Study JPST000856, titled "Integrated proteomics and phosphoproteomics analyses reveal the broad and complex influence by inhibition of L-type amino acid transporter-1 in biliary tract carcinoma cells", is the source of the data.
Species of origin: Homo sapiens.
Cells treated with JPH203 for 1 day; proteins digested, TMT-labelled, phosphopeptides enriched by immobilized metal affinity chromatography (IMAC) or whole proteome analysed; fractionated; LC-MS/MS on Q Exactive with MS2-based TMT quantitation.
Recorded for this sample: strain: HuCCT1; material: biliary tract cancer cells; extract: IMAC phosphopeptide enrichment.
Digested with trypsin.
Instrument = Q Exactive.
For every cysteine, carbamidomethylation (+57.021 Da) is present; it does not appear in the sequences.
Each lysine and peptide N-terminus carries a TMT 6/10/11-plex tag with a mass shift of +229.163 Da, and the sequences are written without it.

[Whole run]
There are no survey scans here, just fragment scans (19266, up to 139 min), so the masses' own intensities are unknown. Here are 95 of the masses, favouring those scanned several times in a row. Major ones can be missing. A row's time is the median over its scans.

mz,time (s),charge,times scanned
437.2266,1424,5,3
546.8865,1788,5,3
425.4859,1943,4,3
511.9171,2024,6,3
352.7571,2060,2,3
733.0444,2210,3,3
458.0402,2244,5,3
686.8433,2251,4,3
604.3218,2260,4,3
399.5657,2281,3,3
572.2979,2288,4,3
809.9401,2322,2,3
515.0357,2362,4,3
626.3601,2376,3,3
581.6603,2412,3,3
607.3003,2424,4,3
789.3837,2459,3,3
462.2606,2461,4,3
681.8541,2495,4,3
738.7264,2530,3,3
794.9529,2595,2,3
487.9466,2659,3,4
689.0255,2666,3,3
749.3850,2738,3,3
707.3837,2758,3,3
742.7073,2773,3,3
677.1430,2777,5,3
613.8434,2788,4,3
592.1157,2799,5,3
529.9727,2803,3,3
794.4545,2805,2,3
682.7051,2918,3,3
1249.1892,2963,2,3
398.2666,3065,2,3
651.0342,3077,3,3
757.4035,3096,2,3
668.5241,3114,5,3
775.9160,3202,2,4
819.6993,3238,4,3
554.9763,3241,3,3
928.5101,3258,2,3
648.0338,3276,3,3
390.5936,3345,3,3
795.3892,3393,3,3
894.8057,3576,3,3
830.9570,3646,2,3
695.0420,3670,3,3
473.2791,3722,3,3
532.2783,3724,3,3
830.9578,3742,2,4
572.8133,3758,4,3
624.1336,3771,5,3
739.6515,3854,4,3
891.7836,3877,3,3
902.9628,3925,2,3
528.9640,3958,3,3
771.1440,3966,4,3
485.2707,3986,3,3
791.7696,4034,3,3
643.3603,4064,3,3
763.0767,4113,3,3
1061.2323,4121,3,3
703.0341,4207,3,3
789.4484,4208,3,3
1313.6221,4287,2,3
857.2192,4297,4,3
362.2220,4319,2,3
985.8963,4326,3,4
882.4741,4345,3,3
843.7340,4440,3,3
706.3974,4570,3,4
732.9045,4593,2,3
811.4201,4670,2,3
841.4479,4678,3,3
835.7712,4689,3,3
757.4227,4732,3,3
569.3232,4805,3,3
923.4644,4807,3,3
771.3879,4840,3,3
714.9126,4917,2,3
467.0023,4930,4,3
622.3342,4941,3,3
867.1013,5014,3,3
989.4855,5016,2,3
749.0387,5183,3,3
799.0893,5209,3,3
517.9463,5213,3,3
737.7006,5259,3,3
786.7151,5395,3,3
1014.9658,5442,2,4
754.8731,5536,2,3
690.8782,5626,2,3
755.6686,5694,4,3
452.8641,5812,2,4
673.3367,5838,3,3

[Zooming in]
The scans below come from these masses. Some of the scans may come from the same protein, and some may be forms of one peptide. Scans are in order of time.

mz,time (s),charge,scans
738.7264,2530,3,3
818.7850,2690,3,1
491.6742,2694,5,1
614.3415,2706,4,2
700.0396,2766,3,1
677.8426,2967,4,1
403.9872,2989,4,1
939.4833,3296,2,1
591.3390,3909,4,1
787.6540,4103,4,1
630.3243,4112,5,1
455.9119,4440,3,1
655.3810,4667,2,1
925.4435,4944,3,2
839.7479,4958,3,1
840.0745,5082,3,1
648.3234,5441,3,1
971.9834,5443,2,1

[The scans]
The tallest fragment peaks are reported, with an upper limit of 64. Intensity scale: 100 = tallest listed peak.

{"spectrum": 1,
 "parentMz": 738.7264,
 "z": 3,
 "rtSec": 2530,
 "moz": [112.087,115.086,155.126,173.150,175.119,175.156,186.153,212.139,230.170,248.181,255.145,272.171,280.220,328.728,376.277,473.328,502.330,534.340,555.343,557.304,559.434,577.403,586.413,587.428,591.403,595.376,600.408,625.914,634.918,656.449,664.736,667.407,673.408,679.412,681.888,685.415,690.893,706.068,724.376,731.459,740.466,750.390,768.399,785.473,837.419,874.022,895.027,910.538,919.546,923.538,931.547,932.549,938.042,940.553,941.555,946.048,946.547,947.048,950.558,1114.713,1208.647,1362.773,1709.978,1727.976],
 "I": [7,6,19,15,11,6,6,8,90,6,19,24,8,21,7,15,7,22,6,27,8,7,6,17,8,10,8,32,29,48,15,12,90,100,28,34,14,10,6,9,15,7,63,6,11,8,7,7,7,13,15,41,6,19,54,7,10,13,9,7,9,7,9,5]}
Fragment annotation: 175.119 = y1 +R; 272.171 = y2 +P; 557.304 = y5 +PST; 768.399 = y7 +PN; 587.428 = b1 +K; 255.145 = y2-NH3; 750.390 = y7-H2O; 837.419 = y8-H3PO4; 1362.773 = y11-H3PO4; 681.888 = y11-H3PO4(2+); 656.449 = b2-H3PO4; 328.728 = b2-H3PO4(2+); 591.403 = b5-H3PO4(2+); 559.434 = a1; 706.068 = prec-H3PO4(3+); 112.087 = immonium R-NH3; 230.170 = whole tag
Interpretation: KS[+79.9663]PAKS[+79.9663]PNPSTPR (confidence 0.95)
Protein: Ribosomal L1 domain-containing protein 1 (RSL1D1, O76021)

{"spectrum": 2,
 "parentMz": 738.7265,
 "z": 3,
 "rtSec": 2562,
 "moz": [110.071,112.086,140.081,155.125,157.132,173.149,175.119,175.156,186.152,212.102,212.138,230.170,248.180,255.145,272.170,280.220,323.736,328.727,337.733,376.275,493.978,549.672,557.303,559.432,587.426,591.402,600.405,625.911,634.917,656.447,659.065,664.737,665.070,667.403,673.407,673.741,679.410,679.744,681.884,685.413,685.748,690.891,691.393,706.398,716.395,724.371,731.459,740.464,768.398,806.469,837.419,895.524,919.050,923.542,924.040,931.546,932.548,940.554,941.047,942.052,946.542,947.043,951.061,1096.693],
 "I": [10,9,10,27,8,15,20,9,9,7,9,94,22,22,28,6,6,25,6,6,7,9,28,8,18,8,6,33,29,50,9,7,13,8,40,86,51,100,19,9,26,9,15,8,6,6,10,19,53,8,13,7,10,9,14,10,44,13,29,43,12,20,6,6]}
The same precursor as scan 1. The peaks in common include that scan's b1, y1, y2, y5 and y7.
Fragment annotation: 175.119 = y1 +R; 272.170 = y2 +P; 557.303 = y5 +PST; 768.398 = y7 +PN; 587.426 = b1 +K; 255.145 = y2-NH3; 837.419 = y8-H3PO4; 681.884 = y11-H3PO4(2+); 656.447 = b2-H3PO4; 328.727 = b2-H3PO4(2+); 591.402 = b5-H3PO4(2+); 559.432 = a1; 112.086 = immonium R-NH3; 230.170 = whole tag
Interpretation: KS[+79.9663]PAKS[+79.9663]PNPSTPR (confidence 0.95)
Protein: Ribosomal L1 domain-containing protein 1 (RSL1D1, O76021)

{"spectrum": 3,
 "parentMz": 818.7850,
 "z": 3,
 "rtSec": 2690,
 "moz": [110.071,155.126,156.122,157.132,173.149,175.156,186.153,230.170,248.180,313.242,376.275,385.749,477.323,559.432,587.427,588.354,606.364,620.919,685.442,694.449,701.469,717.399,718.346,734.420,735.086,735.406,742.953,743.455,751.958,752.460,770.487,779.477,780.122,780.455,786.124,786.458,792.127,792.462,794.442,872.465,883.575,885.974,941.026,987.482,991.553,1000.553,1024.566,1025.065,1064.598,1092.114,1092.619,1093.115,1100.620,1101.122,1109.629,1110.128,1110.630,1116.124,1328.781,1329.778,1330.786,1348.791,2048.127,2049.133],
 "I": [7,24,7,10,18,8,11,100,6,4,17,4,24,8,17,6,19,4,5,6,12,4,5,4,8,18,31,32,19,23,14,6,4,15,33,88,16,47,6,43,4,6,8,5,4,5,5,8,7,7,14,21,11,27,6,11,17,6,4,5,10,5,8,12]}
Fragment annotation: 376.275 = y1 +K; 477.323 = y2 +T; 606.364 = y3 +E; 735.406 = y4 +E; 872.465 = y5 +H; 587.427 = b1 +K; 701.469 = b2 +N; 588.354 = y3-H2O; 717.399 = y4-H2O; 770.487 = b3-H3PO4; 385.749 = b3-H3PO4(2+); 883.575 = b4-H3PO4; 620.919 = b5-H3PO4(2+); 685.442 = b6-H3PO4(2+); 742.953 = b7-H3PO4(2+); 559.432 = a1; 786.124 = prec-H3PO4(3+); 110.071 = immonium H; 230.170 = whole tag; 743.455 = b7-H3PO4(2+) isotope; 786.458 = prec-H3PO4(3+) isotope
Interpretation: KNS[+79.9663]LKEDHEETK (confidence 0.99)
Protein: Sodium-dependent phosphate transporter 1 (SLC20A1, Q8WUM9)

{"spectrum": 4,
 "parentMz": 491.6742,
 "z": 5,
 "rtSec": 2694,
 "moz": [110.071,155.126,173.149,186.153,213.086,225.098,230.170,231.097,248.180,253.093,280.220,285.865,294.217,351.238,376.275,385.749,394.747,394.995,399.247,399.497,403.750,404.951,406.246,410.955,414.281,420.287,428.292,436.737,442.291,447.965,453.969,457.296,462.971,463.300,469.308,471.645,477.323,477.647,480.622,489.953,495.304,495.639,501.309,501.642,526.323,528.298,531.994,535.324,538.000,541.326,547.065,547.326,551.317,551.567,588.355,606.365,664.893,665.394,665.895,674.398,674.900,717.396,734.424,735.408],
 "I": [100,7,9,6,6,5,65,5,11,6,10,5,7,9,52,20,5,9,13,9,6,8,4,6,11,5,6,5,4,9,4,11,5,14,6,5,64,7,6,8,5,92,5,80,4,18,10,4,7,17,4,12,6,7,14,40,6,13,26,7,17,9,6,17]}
The same neutral mass as scan 3, at another charge and at about the same time. Recurring here: scan 3's y1, y2, y3 and y4.
Fragment annotation: 376.275 = y1 +K; 477.323 = y2 +T; 606.365 = y3 +E; 735.408 = y4 +E; 436.737 = y5(2+) +H; 294.217 = b1(2+) +K; 351.238 = b2(2+) +N; 734.424 = b6(2+); 489.953 = b6(3+); 528.298 = b7(3+) +D; 588.355 = y3-H2O; 717.396 = y4-H2O; 385.749 = b3-H3PO4(2+); 442.291 = b4-H3PO4(2+); 110.071 = immonium H; 230.170 = whole tag
Interpretation: KNS[+79.9663]LKEDHEETK (confidence 0.99)
Protein: Sodium-dependent phosphate transporter 1 (SLC20A1, Q8WUM9)

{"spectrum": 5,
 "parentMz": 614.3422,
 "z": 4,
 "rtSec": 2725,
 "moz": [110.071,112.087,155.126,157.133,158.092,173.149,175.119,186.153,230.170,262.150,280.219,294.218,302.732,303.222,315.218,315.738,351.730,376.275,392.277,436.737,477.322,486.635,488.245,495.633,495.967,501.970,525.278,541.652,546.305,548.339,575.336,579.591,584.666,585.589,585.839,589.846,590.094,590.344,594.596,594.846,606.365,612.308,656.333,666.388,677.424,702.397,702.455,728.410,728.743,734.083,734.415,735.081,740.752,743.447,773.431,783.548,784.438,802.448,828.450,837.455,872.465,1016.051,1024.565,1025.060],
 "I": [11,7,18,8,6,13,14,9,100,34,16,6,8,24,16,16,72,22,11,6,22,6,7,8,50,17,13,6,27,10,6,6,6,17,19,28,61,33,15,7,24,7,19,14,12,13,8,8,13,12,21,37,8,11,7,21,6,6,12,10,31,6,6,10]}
Same neutral mass as scan 4, at another charge. The peaks in common include that scan's b1(2+), y1, y2, y3 and y5(2+).
Fragment annotation: 376.275 = y1 +K; 477.322 = y2 +T; 606.365 = y3 +E; 872.465 = y5 +HE; 436.737 = y5(2+); 294.218 = b1(2+) +K; 828.450 = y10-H3PO4(2+); 589.846 = prec-H3PO4(4+); 110.071 = immonium H; 230.170 = whole tag; 590.094 = prec-H3PO4(4+) isotope; 590.344 = prec-H3PO4(4+) 2nd isotope
Interpretation: KNS[+79.9663]LKEDHEETK (confidence 0.99)
Protein: Sodium-dependent phosphate transporter 1 (SLC20A1, Q8WUM9)

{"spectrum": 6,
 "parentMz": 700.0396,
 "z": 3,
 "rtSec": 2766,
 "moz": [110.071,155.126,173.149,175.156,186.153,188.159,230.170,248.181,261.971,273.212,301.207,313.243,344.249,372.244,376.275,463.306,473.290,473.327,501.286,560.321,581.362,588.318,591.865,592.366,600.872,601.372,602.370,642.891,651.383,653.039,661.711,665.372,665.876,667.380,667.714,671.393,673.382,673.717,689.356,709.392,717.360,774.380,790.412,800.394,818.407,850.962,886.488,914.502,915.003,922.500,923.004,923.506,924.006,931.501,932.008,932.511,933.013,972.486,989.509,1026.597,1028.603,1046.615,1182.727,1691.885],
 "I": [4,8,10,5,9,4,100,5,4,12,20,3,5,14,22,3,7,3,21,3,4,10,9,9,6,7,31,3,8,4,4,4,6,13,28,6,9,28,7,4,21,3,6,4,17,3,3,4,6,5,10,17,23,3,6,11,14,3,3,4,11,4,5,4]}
Fragment annotation: 376.275 = y1 +K; 602.370 = y3 +PE; 301.207 = b1 +A; 372.244 = b2 +A; 501.286 = b3 +E; 588.318 = b4 +S; 717.360 = b5 +E; 818.407 = b6 +T; 972.486 = b8 +PG; 665.372 = b9(2+) +K; 671.393 = y4-H3PO4; 1182.727 = y7-H3PO4; 591.865 = y7-H3PO4(2+); 790.412 = y10-H2O(2+); 800.394 = b6-H2O; 273.212 = a1; 344.249 = a2; 473.290 = a3; 560.321 = a4; 667.380 = prec-H3PO4(3+); 230.170 = whole tag; 592.366 = y7-H3PO4(2+) isotope; 665.876 = b9(2+) isotope; 667.714 = prec-H3PO4(3+) isotope
Interpretation: AAESETPGKS[+79.9663]PEK (confidence 0.99)
Protein: Ribosomal L1 domain-containing protein 1 (RSL1D1, O76021)

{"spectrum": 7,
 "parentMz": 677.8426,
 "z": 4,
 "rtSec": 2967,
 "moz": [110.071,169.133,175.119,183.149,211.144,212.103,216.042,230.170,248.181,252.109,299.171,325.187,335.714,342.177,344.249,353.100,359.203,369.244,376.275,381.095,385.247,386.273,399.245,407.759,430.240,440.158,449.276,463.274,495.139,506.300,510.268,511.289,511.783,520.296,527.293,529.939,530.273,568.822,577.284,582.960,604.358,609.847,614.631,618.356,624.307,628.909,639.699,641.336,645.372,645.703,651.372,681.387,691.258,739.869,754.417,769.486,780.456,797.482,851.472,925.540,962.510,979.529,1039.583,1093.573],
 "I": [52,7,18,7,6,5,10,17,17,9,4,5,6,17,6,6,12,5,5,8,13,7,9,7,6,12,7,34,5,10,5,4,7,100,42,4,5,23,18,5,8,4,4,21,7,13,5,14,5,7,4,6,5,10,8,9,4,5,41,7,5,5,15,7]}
Fragment annotation: 175.119 = y1 +R; 359.203 = y3 +PS; 430.240 = y4 +A; 527.293 = y5 +P; 641.336 = y6 +N; 754.417 = y7 +L; 851.472 = y8 +P; 979.529 = y9 +Q; 1093.573 = y10 +N; 386.273 = b1 +R; 797.482 = b6; 399.245 = b6(2+); 925.540 = b7 +Q; 463.274 = b7(2+); 1039.583 = b8 +N; 520.296 = b8(2+); 568.822 = b9(2+) +P; 618.356 = b10(2+) +V; 739.869 = b11(2+) +Y[+79.9663]; 577.284 = b13(3+) +HN; 342.177 = y3-NH3; 510.268 = y5-NH3; 624.307 = y6-NH3; 962.510 = y9-NH3; 681.387 = b5-NH3; 780.456 = b6-NH3; 511.289 = b8-H2O(2+); 511.783 = b8-NH3(2+); 609.847 = b10-NH3(2+); 769.486 = a6; 183.149 = internal PL-CO; 211.144 = internal PL; 212.103 = internal NP; 252.109 = internal HN; 325.187 = internal PLN; 353.100 = internal Y[+79.9663]H-CO; 381.095 = internal Y[+79.9663]H; 440.158 = internal PVY[+79.9663]; 495.139 = internal Y[+79.9663]HN; 691.258 = internal PVY[+79.9663]HN; 110.071 = immonium H; 216.042 = immonium Y(ph); 230.170 = whole tag
Interpretation: RPAGSVQNPVY[+79.9663]HNQPLNPAPSR (confidence 0.90)
Protein: Epidermal growth factor receptor (EGFR, P00533)

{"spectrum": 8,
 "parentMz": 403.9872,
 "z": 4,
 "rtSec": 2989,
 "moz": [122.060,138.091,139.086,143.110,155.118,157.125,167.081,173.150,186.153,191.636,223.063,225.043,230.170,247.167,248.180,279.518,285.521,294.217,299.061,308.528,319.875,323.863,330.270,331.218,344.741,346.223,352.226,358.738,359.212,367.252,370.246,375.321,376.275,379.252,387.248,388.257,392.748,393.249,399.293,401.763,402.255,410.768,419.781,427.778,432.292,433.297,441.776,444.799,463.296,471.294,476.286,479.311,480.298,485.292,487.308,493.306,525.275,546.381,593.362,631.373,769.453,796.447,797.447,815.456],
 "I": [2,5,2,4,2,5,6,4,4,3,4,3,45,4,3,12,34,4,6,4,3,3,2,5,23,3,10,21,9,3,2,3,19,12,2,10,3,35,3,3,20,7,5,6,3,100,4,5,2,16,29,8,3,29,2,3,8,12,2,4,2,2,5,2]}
Fragment annotation: 376.275 = y1 +K; 433.297 = y2 +G; 546.381 = y3 +L; 359.212 = b1 +E; 358.738 = b2(2+) +K; 393.249 = b3-H3PO4(2+); 441.776 = b4-H3PO4(2+); 485.292 = b5-H3PO4(2+); 525.275 = b5-H2O(2+); 331.218 = a1; 230.170 = whole tag
Interpretation: EKS[+79.9663]PSLGK (confidence 0.95)
Protein: Ribosomal L1 domain-containing protein 1 (RSL1D1, O76021)

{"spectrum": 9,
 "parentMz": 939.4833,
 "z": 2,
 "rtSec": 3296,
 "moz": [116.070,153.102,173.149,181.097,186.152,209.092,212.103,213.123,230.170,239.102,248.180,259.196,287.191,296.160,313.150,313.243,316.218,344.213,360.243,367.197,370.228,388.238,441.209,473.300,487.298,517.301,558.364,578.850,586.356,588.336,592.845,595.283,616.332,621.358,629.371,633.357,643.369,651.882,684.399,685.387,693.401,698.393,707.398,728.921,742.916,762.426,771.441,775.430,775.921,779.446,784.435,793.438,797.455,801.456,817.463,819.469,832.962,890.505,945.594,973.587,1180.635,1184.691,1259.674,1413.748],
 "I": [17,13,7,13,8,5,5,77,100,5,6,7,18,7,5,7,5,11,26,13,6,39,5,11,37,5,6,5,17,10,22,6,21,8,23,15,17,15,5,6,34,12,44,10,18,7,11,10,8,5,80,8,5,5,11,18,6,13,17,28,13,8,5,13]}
Fragment annotation: 116.070 = y1 +P; 213.123 = y2 +P; 287.191 = b1 +G; 388.238 = b2 +T; 616.332 = b4 +PM; 973.587 = b5 +K; 1184.691 = b7 +PN; 592.845 = b7(2+); 643.369 = b8(2+) +T; 707.398 = b9(2+) +Q; 742.916 = b10(2+) +A; 296.160 = y3-H3PO4; 367.197 = y4-H3PO4; 370.228 = b2-H2O; 698.393 = b9-H2O(2+); 784.435 = b11-H3PO4(2+); 832.962 = b12-H3PO4(2+); 259.196 = a1; 360.243 = a2; 588.336 = a4; 945.594 = a5; 212.103 = internal PN; 313.150 = internal PNT; 441.209 = internal PNTQ; 586.356 = internal PMK; 797.455 = internal PMKPN; 230.170 = whole tag
Interpretation: GTPMKPNTQAT[+79.9663]PP (confidence 0.99)
Protein: Intercellular adhesion molecule 1 (ICAM1, P05362)

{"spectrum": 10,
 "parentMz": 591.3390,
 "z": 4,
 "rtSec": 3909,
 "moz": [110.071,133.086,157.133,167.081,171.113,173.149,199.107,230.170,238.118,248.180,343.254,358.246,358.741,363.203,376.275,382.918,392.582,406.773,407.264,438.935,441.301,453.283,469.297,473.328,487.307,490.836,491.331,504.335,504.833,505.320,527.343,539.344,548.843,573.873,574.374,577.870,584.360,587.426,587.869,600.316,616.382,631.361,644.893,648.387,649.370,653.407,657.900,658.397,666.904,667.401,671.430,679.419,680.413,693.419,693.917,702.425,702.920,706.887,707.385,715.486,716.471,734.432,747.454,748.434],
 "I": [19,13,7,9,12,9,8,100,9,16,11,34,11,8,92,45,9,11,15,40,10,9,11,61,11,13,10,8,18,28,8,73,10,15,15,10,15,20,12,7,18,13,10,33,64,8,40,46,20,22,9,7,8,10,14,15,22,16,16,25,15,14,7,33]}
Fragment annotation: none made
Interpretation: no peptide assigned

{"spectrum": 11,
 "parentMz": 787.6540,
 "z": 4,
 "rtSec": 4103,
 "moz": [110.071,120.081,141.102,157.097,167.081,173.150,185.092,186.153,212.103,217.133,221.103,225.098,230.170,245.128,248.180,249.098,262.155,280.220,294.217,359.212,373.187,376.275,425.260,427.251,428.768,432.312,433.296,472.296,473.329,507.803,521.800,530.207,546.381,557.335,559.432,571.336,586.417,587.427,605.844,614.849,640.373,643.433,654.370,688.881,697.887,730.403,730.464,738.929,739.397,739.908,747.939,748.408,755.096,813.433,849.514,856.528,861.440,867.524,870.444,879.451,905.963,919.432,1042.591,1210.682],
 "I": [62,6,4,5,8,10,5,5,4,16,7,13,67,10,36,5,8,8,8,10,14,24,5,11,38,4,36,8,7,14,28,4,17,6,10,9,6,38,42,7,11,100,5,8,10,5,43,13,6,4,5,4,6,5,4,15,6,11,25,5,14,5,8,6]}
Fragment annotation: 376.275 = y1 +K; 433.296 = y2 +G; 546.381 = y3 +L; 643.433 = y4 +P; 730.464 = y5 +S; 867.524 = y6 +H; 587.427 = b1 +K; 294.217 = b1(2+); 856.528 = b4 +PGD; 428.768 = b4(2+); 1042.591 = b6 +GE; 521.800 = b6(2+); 571.336 = b7(2+) +V; 919.432 = b13(2+); 849.514 = y6-H2O; 425.260 = y6-H2O(2+); 1210.682 = b8-H3PO4; 605.844 = b8-H3PO4(2+); 654.370 = b9-H3PO4(2+); 697.887 = b10-H3PO4(2+); 748.408 = b11-H3PO4(2+); 870.444 = b13-H3PO4(2+); 905.963 = b14-H3PO4(2+); 559.432 = a1; 157.097 = internal PS-CO; 167.081 = internal PS-H2O; 185.092 = internal PS; 217.133 = internal PF-CO; 225.098 = internal HS; 245.128 = internal PF; 373.187 = internal PFQ; 530.207 = internal PSTED; 110.071 = immonium H; 120.081 = immonium F; 230.170 = whole tag
Interpretation: KPGDGEVS[+79.9663]PSTEDAPFQHSPLGK (confidence 0.98)
Protein: Germinal-center associated nuclear protein (MCM3AP, O60318)

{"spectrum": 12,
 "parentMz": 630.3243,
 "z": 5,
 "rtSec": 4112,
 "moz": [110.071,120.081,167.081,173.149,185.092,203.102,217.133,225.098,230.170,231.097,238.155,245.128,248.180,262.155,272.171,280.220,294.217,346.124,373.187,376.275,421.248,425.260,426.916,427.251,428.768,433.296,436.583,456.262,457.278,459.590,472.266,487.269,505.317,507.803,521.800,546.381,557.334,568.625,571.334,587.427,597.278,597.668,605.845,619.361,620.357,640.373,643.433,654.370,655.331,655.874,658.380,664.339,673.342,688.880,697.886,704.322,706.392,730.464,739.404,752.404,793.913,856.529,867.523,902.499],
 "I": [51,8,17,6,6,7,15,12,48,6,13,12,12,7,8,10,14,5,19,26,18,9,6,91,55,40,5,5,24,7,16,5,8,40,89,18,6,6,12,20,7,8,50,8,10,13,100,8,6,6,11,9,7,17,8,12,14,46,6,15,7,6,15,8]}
The same neutral mass as scan 11, at another charge and at about the same time. Recurring here: scan 11's b6(2+), b7(2+), y1, y2, y3, y4, y5 and y6.
Fragment annotation: 376.275 = y1 +K; 433.296 = y2 +G; 546.381 = y3 +L; 643.433 = y4 +P; 730.464 = y5 +S; 867.523 = y6 +H; 620.357 = y9(2+) +PFQ; 655.874 = y10(2+) +A; 587.427 = b1 +K; 294.217 = b1(2+); 856.529 = b4 +PGD; 428.768 = b4(2+); 457.278 = b5(2+) +G; 521.800 = b6(2+) +E; 571.334 = b7(2+) +V; 425.260 = y6-H2O(2+); 605.845 = b8-H3PO4(2+); 654.370 = b9-H3PO4(2+); 697.886 = b10-H3PO4(2+); 167.081 = internal PS-H2O; 185.092 = internal PS; 203.102 = internal TE-CO; 217.133 = internal PF-CO; 225.098 = internal HS; 231.097 = internal TE; 245.128 = internal PF; 346.124 = internal TED; 373.187 = internal PFQ; 597.278 = internal PFQHS; 110.071 = immonium H; 120.081 = immonium F; 230.170 = whole tag
Interpretation: KPGDGEVS[+79.9663]PSTEDAPFQHSPLGK (confidence 0.99)
Protein: Germinal-center associated nuclear protein (MCM3AP, O60318)

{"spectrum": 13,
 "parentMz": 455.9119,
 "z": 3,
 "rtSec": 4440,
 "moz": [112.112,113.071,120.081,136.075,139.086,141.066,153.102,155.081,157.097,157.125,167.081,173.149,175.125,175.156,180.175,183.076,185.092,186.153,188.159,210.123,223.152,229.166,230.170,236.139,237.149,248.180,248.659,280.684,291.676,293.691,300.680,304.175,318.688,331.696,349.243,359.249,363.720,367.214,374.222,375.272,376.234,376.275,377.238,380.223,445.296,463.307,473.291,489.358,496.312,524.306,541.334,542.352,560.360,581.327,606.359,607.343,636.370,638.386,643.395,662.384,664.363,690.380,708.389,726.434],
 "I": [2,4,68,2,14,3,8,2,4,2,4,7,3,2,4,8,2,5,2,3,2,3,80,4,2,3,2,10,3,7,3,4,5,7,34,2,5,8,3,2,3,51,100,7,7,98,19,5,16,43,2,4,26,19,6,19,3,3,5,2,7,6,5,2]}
Fragment annotation: 376.275 = y1 +K; 463.307 = y2 +S; 560.360 = y3 +P; 280.684 = y3(2+); 377.238 = b1 +F; 524.306 = b2 +F; 359.249 = y1-NH3; 445.296 = y2-H2O; 223.152 = y2-H2O(2+); 542.352 = y3-H2O; 643.395 = y4-H3PO4; 607.343 = b3-H2O; 708.389 = b4-H3PO4; 349.243 = a1; 496.312 = a2; 157.097 = internal PS-CO; 167.081 = internal PS-H2O; 185.092 = internal PS; 120.081 = immonium F; 230.170 = whole tag
Interpretation: FFTT[+79.9663]PSK (confidence 0.60); alternatively FFT[+79.9663]TPSK (confidence 0.35)
Protein: Ribosomal L1 domain-containing protein 1 (RSL1D1, O76021)

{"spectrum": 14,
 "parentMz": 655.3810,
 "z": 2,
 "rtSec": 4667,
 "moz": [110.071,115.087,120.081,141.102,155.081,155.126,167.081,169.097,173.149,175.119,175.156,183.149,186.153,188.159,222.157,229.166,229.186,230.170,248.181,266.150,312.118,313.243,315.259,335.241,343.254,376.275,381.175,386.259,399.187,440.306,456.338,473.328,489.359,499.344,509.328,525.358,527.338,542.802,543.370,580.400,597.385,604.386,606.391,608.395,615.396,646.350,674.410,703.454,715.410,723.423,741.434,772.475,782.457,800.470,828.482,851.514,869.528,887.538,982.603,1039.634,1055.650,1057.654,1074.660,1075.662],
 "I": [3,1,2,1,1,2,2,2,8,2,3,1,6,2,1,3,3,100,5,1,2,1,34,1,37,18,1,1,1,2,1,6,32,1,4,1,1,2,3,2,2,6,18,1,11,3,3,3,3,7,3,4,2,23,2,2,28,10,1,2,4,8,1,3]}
Fragment annotation: 376.275 = y1 +K; 489.359 = y2 +L; 604.386 = y3 +D; 703.454 = y4 +V; 343.254 = b1 +L; 440.306 = b2 +P; 772.475 = y5-H3PO4; 869.528 = y6-H3PO4; 509.328 = b3-H3PO4; 608.395 = b4-H3PO4; 723.423 = b5-H3PO4; 315.259 = a1; 606.391 = prec-H3PO4(2+); 230.170 = whole tag
Interpretation: LPS[+79.9663]VDLK (confidence 0.99)
Protein: Sodium-dependent phosphate transporter 1 (SLC20A1, Q8WUM9)

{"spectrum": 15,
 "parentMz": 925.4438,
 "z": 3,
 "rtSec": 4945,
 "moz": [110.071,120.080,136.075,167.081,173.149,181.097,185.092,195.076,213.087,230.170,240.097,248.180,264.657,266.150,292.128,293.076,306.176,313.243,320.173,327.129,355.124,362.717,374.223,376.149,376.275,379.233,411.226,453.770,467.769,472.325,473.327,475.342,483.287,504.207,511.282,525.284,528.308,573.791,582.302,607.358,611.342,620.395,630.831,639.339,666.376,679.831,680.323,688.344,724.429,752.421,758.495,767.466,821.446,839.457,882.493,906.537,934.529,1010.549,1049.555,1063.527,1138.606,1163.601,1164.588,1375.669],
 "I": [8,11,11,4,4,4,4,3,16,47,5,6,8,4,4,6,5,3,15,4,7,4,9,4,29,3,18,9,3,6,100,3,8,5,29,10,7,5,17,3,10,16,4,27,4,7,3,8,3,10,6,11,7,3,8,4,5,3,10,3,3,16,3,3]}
Fragment annotation: 376.275 = y1 +K; 473.327 = y2 +P; 620.395 = y3 +F; 767.466 = y4 +F; 882.493 = y5 +D; 1010.549 = y6 +Q; 1138.606 = y7 +Q; 374.223 = b2 +GS; 511.282 = b3 +H; 639.339 = b4 +Q; 320.173 = b4(2+); 752.421 = b5 +I; 821.446 = b6-H3PO4; 411.226 = b6-H3PO4(2+); 934.529 = b7-H3PO4; 467.769 = b7-H3PO4(2+); 1049.555 = b8-H3PO4; 525.284 = b8-H3PO4(2+); 1163.601 = b9-H3PO4; 582.302 = b9-H3PO4(2+); 630.831 = b10-H3PO4(2+); 1375.669 = b11-H3PO4; 688.344 = b11-H3PO4(2+); 483.287 = a3; 611.342 = a4; 724.429 = a5; 185.092 = internal PD-CO; 213.087 = internal PD; 292.128 = internal YQ; 327.129 = internal DNP; 376.149 = internal PDY; 504.207 = internal PDYQ; 110.071 = immonium H; 120.080 = immonium F; 136.075 = immonium Y; 230.170 = whole tag
Interpretation: GSHQIS[+79.9663]LDNPDYQQDFFPK (confidence 0.99)
Protein: Epidermal growth factor receptor (EGFR, P00533)

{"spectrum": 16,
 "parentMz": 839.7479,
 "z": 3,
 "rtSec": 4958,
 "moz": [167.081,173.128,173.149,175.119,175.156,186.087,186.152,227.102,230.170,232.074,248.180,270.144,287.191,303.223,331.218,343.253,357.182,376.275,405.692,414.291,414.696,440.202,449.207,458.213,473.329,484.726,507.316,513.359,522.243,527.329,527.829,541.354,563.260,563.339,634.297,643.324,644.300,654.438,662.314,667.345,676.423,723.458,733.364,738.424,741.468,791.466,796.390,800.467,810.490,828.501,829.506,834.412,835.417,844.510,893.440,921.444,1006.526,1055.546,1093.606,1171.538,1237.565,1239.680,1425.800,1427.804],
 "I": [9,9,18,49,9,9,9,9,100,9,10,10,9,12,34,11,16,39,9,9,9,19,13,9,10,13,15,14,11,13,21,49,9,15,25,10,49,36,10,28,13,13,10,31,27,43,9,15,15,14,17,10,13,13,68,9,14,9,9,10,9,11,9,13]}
Fragment annotation: 175.119 = y1 +R; 563.260 = y4 +CID; 634.297 = y5 +A; 733.364 = y6 +V; 834.412 = y7 +T; 921.444 = y8 +S; 331.218 = b1 +T; 541.354 = b3 +PL; 654.438 = b4 +L; 741.468 = b5 +S; 828.501 = b6 +S; 723.458 = b5-H2O; 810.490 = b6-H2O; 303.223 = a1; 513.359 = a3; 230.170 = whole tag; 829.506 = b6 isotope; 835.417 = y7 isotope
Interpretation: TPLLSSLS[+79.9663]ATSNNSTVACIDR with an M+1 precursor (confidence 0.45); alternatively TPLLSSLSAT[+79.9663]SNNSTVACIDR with an M+1 precursor (confidence 0.20); alternatively TPLLSSLSATS[+79.9663]NNSTVACIDR with an M+1 precursor (confidence 0.10); alternatively TPLLSSLS[+79.9663]ATSNN[+0.9840]STVACIDR (confidence 0.10); alternatively something unlisted (confidence 0.15)
Protein: Epidermal growth factor receptor (EGFR, P00533)

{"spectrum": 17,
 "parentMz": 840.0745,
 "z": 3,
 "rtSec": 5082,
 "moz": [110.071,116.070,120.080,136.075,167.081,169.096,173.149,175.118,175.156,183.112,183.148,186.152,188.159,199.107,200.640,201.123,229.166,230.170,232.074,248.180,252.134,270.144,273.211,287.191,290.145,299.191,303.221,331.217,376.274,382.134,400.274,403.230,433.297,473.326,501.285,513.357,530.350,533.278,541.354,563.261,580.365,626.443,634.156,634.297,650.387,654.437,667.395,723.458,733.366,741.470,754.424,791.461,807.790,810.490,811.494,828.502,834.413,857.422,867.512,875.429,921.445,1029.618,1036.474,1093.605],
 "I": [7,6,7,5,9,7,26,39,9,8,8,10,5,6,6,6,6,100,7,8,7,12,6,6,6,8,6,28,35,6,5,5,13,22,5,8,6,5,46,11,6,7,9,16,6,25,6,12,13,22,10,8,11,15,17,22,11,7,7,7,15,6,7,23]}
Fragment annotation: 175.118 = y1 +R; 290.145 = y2 +D; 403.230 = y3 +I; 563.261 = y4 +C; 634.297 = y5 +A; 733.366 = y6 +V; 834.413 = y7 +T; 921.445 = y8 +S; 1036.474 = y9 +N[+0.9840]; 331.217 = b1 +T; 541.354 = b3 +PL; 654.437 = b4 +L; 741.470 = b5 +S; 828.502 = b6 +S; 723.458 = b5-H2O; 810.490 = b6-H2O; 303.221 = a1; 400.274 = a2; 513.357 = a3; 626.443 = a4; 230.170 = whole tag; 811.494 = b6-H2O isotope
Interpretation: TPLLSSLSAT[+79.9663]SNN[+0.9840]STVACIDR with an M+1 precursor (confidence 0.65); alternatively TPLLSSLS[+79.9663]ATSNNSTVACIDR with an M+2 precursor (confidence 0.10); alternatively TPLLSSLSAT[+79.9663]SNNSTVACIDR with an M+2 precursor (confidence 0.05); alternatively something unlisted (confidence 0.20)
Protein: Epidermal growth factor receptor (EGFR, P00533)

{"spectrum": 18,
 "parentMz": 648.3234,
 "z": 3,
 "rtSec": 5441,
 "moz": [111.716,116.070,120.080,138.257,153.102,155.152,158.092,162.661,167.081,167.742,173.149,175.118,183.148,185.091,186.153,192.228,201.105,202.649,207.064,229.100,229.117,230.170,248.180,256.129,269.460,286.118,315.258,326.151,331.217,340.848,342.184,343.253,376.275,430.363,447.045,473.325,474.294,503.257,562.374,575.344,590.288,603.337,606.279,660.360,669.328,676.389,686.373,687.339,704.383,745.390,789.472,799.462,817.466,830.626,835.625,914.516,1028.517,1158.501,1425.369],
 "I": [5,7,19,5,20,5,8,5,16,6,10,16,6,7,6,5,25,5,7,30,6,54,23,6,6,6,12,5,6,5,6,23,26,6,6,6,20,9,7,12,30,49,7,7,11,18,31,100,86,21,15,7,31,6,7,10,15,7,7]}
Fragment annotation: 175.118 = y1 +R; 343.253 = b1 +L; 474.294 = b2 +M; 603.337 = b3 +E; 704.383 = b4 +T; 817.466 = b5 +I; 914.516 = b6 +P; 158.092 = y1-NH3; 503.257 = y5-H3PO4; 590.288 = y6-H3PO4; 687.339 = y7-H3PO4; 1028.517 = y10-H3PO4; 686.373 = b4-H2O; 799.462 = b5-H2O; 315.258 = a1; 575.344 = a3; 676.389 = a4; 789.472 = a5; 167.081 = internal PS-H2O; 185.091 = internal PS; 201.105 = internal PM-CO; 229.100 = internal PM; 256.129 = internal PSA; 342.184 = internal IPM; 230.170 = whole tag
Interpretation: LMETIPMIPSASTS[+79.9663]R (confidence 0.35); alternatively LMETIPMIPSAS[+79.9663]TSR (confidence 0.30); alternatively LMETIPMIPSAST[+79.9663]SR (confidence 0.20); alternatively LMETIPMIPS[+79.9663]ASTSR (confidence 0.10)
Protein: Protein shisa-2 homolog (SHISA2, Q6UWI4)

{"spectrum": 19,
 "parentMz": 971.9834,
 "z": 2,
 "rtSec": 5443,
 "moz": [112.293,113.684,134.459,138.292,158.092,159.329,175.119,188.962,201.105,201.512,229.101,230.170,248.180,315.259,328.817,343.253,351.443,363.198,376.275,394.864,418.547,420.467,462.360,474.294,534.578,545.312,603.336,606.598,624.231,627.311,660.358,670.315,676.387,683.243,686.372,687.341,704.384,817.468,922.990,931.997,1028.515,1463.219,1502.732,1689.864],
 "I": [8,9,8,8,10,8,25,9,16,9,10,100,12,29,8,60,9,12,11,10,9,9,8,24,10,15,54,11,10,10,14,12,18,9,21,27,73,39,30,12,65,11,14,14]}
Fragment annotation: 175.119 = y1 +R; 363.198 = y3 +TS; 343.253 = b1 +L; 474.294 = b2 +M; 603.336 = b3 +E; 704.384 = b4 +T; 817.468 = b5 +I; 158.092 = y1-NH3; 687.341 = y7-H3PO4; 1028.515 = y10-H3PO4; 1502.732 = y14-H3PO4; 686.372 = b4-H2O; 315.259 = a1; 676.387 = a4; 922.990 = prec-H3PO4(2+); 201.105 = internal PM-CO; 229.101 = internal PM; 230.170 = whole tag
Interpretation: LMETIPMIPSAS[+79.9663]TSR (confidence 0.50); alternatively LMETIPMIPS[+79.9663]ASTSR (confidence 0.45)
Protein: Protein shisa-2 homolog (SHISA2, Q6UWI4)

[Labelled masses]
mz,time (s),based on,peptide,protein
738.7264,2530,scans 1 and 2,KS[+79.9663]PAKS[+79.9663]PNPSTPR,RSL1D1
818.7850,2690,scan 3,KNS[+79.9663]LKEDHEETK,SLC20A1
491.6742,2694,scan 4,KNS[+79.9663]LKEDHEETK,SLC20A1
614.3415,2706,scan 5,KNS[+79.9663]LKEDHEETK,SLC20A1
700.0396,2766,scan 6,AAESETPGKS[+79.9663]PEK,RSL1D1
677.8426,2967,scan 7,RPAGSVQNPVY[+79.9663]HNQPLNPAPSR,EGFR
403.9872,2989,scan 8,EKS[+79.9663]PSLGK,RSL1D1
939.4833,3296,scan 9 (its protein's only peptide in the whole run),GTPMKPNTQAT[+79.9663]PP,ICAM1 (rests on one peptide)
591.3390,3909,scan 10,unknown,-
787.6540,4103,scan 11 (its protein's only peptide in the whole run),KPGDGEVS[+79.9663]PSTEDAPFQHSPLGK,MCM3AP (rests on one peptide)
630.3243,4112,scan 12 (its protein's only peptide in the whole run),KPGDGEVS[+79.9663]PSTEDAPFQHSPLGK,MCM3AP (rests on one peptide)
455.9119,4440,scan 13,FFTT[+79.9663]PSK (site uncertain),RSL1D1
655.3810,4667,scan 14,LPS[+79.9663]VDLK,SLC20A1
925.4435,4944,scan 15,GSHQIS[+79.9663]LDNPDYQQDFFPK,EGFR
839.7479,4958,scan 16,TPLLSSLS[+79.9663]ATSNNSTVACIDR with an M+1 precursor (modification uncertain),EGFR
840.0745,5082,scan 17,TPLLSSLSAT[+79.9663]SNN[+0.9840]STVACIDR with an M+1 precursor (modification uncertain),EGFR
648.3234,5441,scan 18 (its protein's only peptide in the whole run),LMETIPMIPSASTS[+79.9663]R (site uncertain),SHISA2 (rests on one peptide)
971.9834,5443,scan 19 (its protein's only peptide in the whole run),LMETIPMIPSAS[+79.9663]TSR (site uncertain),SHISA2 (rests on one peptide)

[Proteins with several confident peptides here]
- Scans 1, 2, 6, 8 and 13: 4 peptides of Ribosomal L1 domain-containing protein 1 (RSL1D1, O76021). These scans cover residues 391-403, 418-430, 441-448 and 462-468 of its 490 residues.
- Scans 3, 4, 5 and 14: 2 peptides of Sodium-dependent phosphate transporter 1 (SLC20A1, Q8WUM9). These scans cover residues 275-286 and 333-339 of its 679 residues.
- Scans 7, 15, 16 and 17: 3 peptides of Epidermal growth factor receptor (EGFR, P00533). These scans cover residues 1032-1052, 1100-1121 and 1161-1179 of its 1210 residues.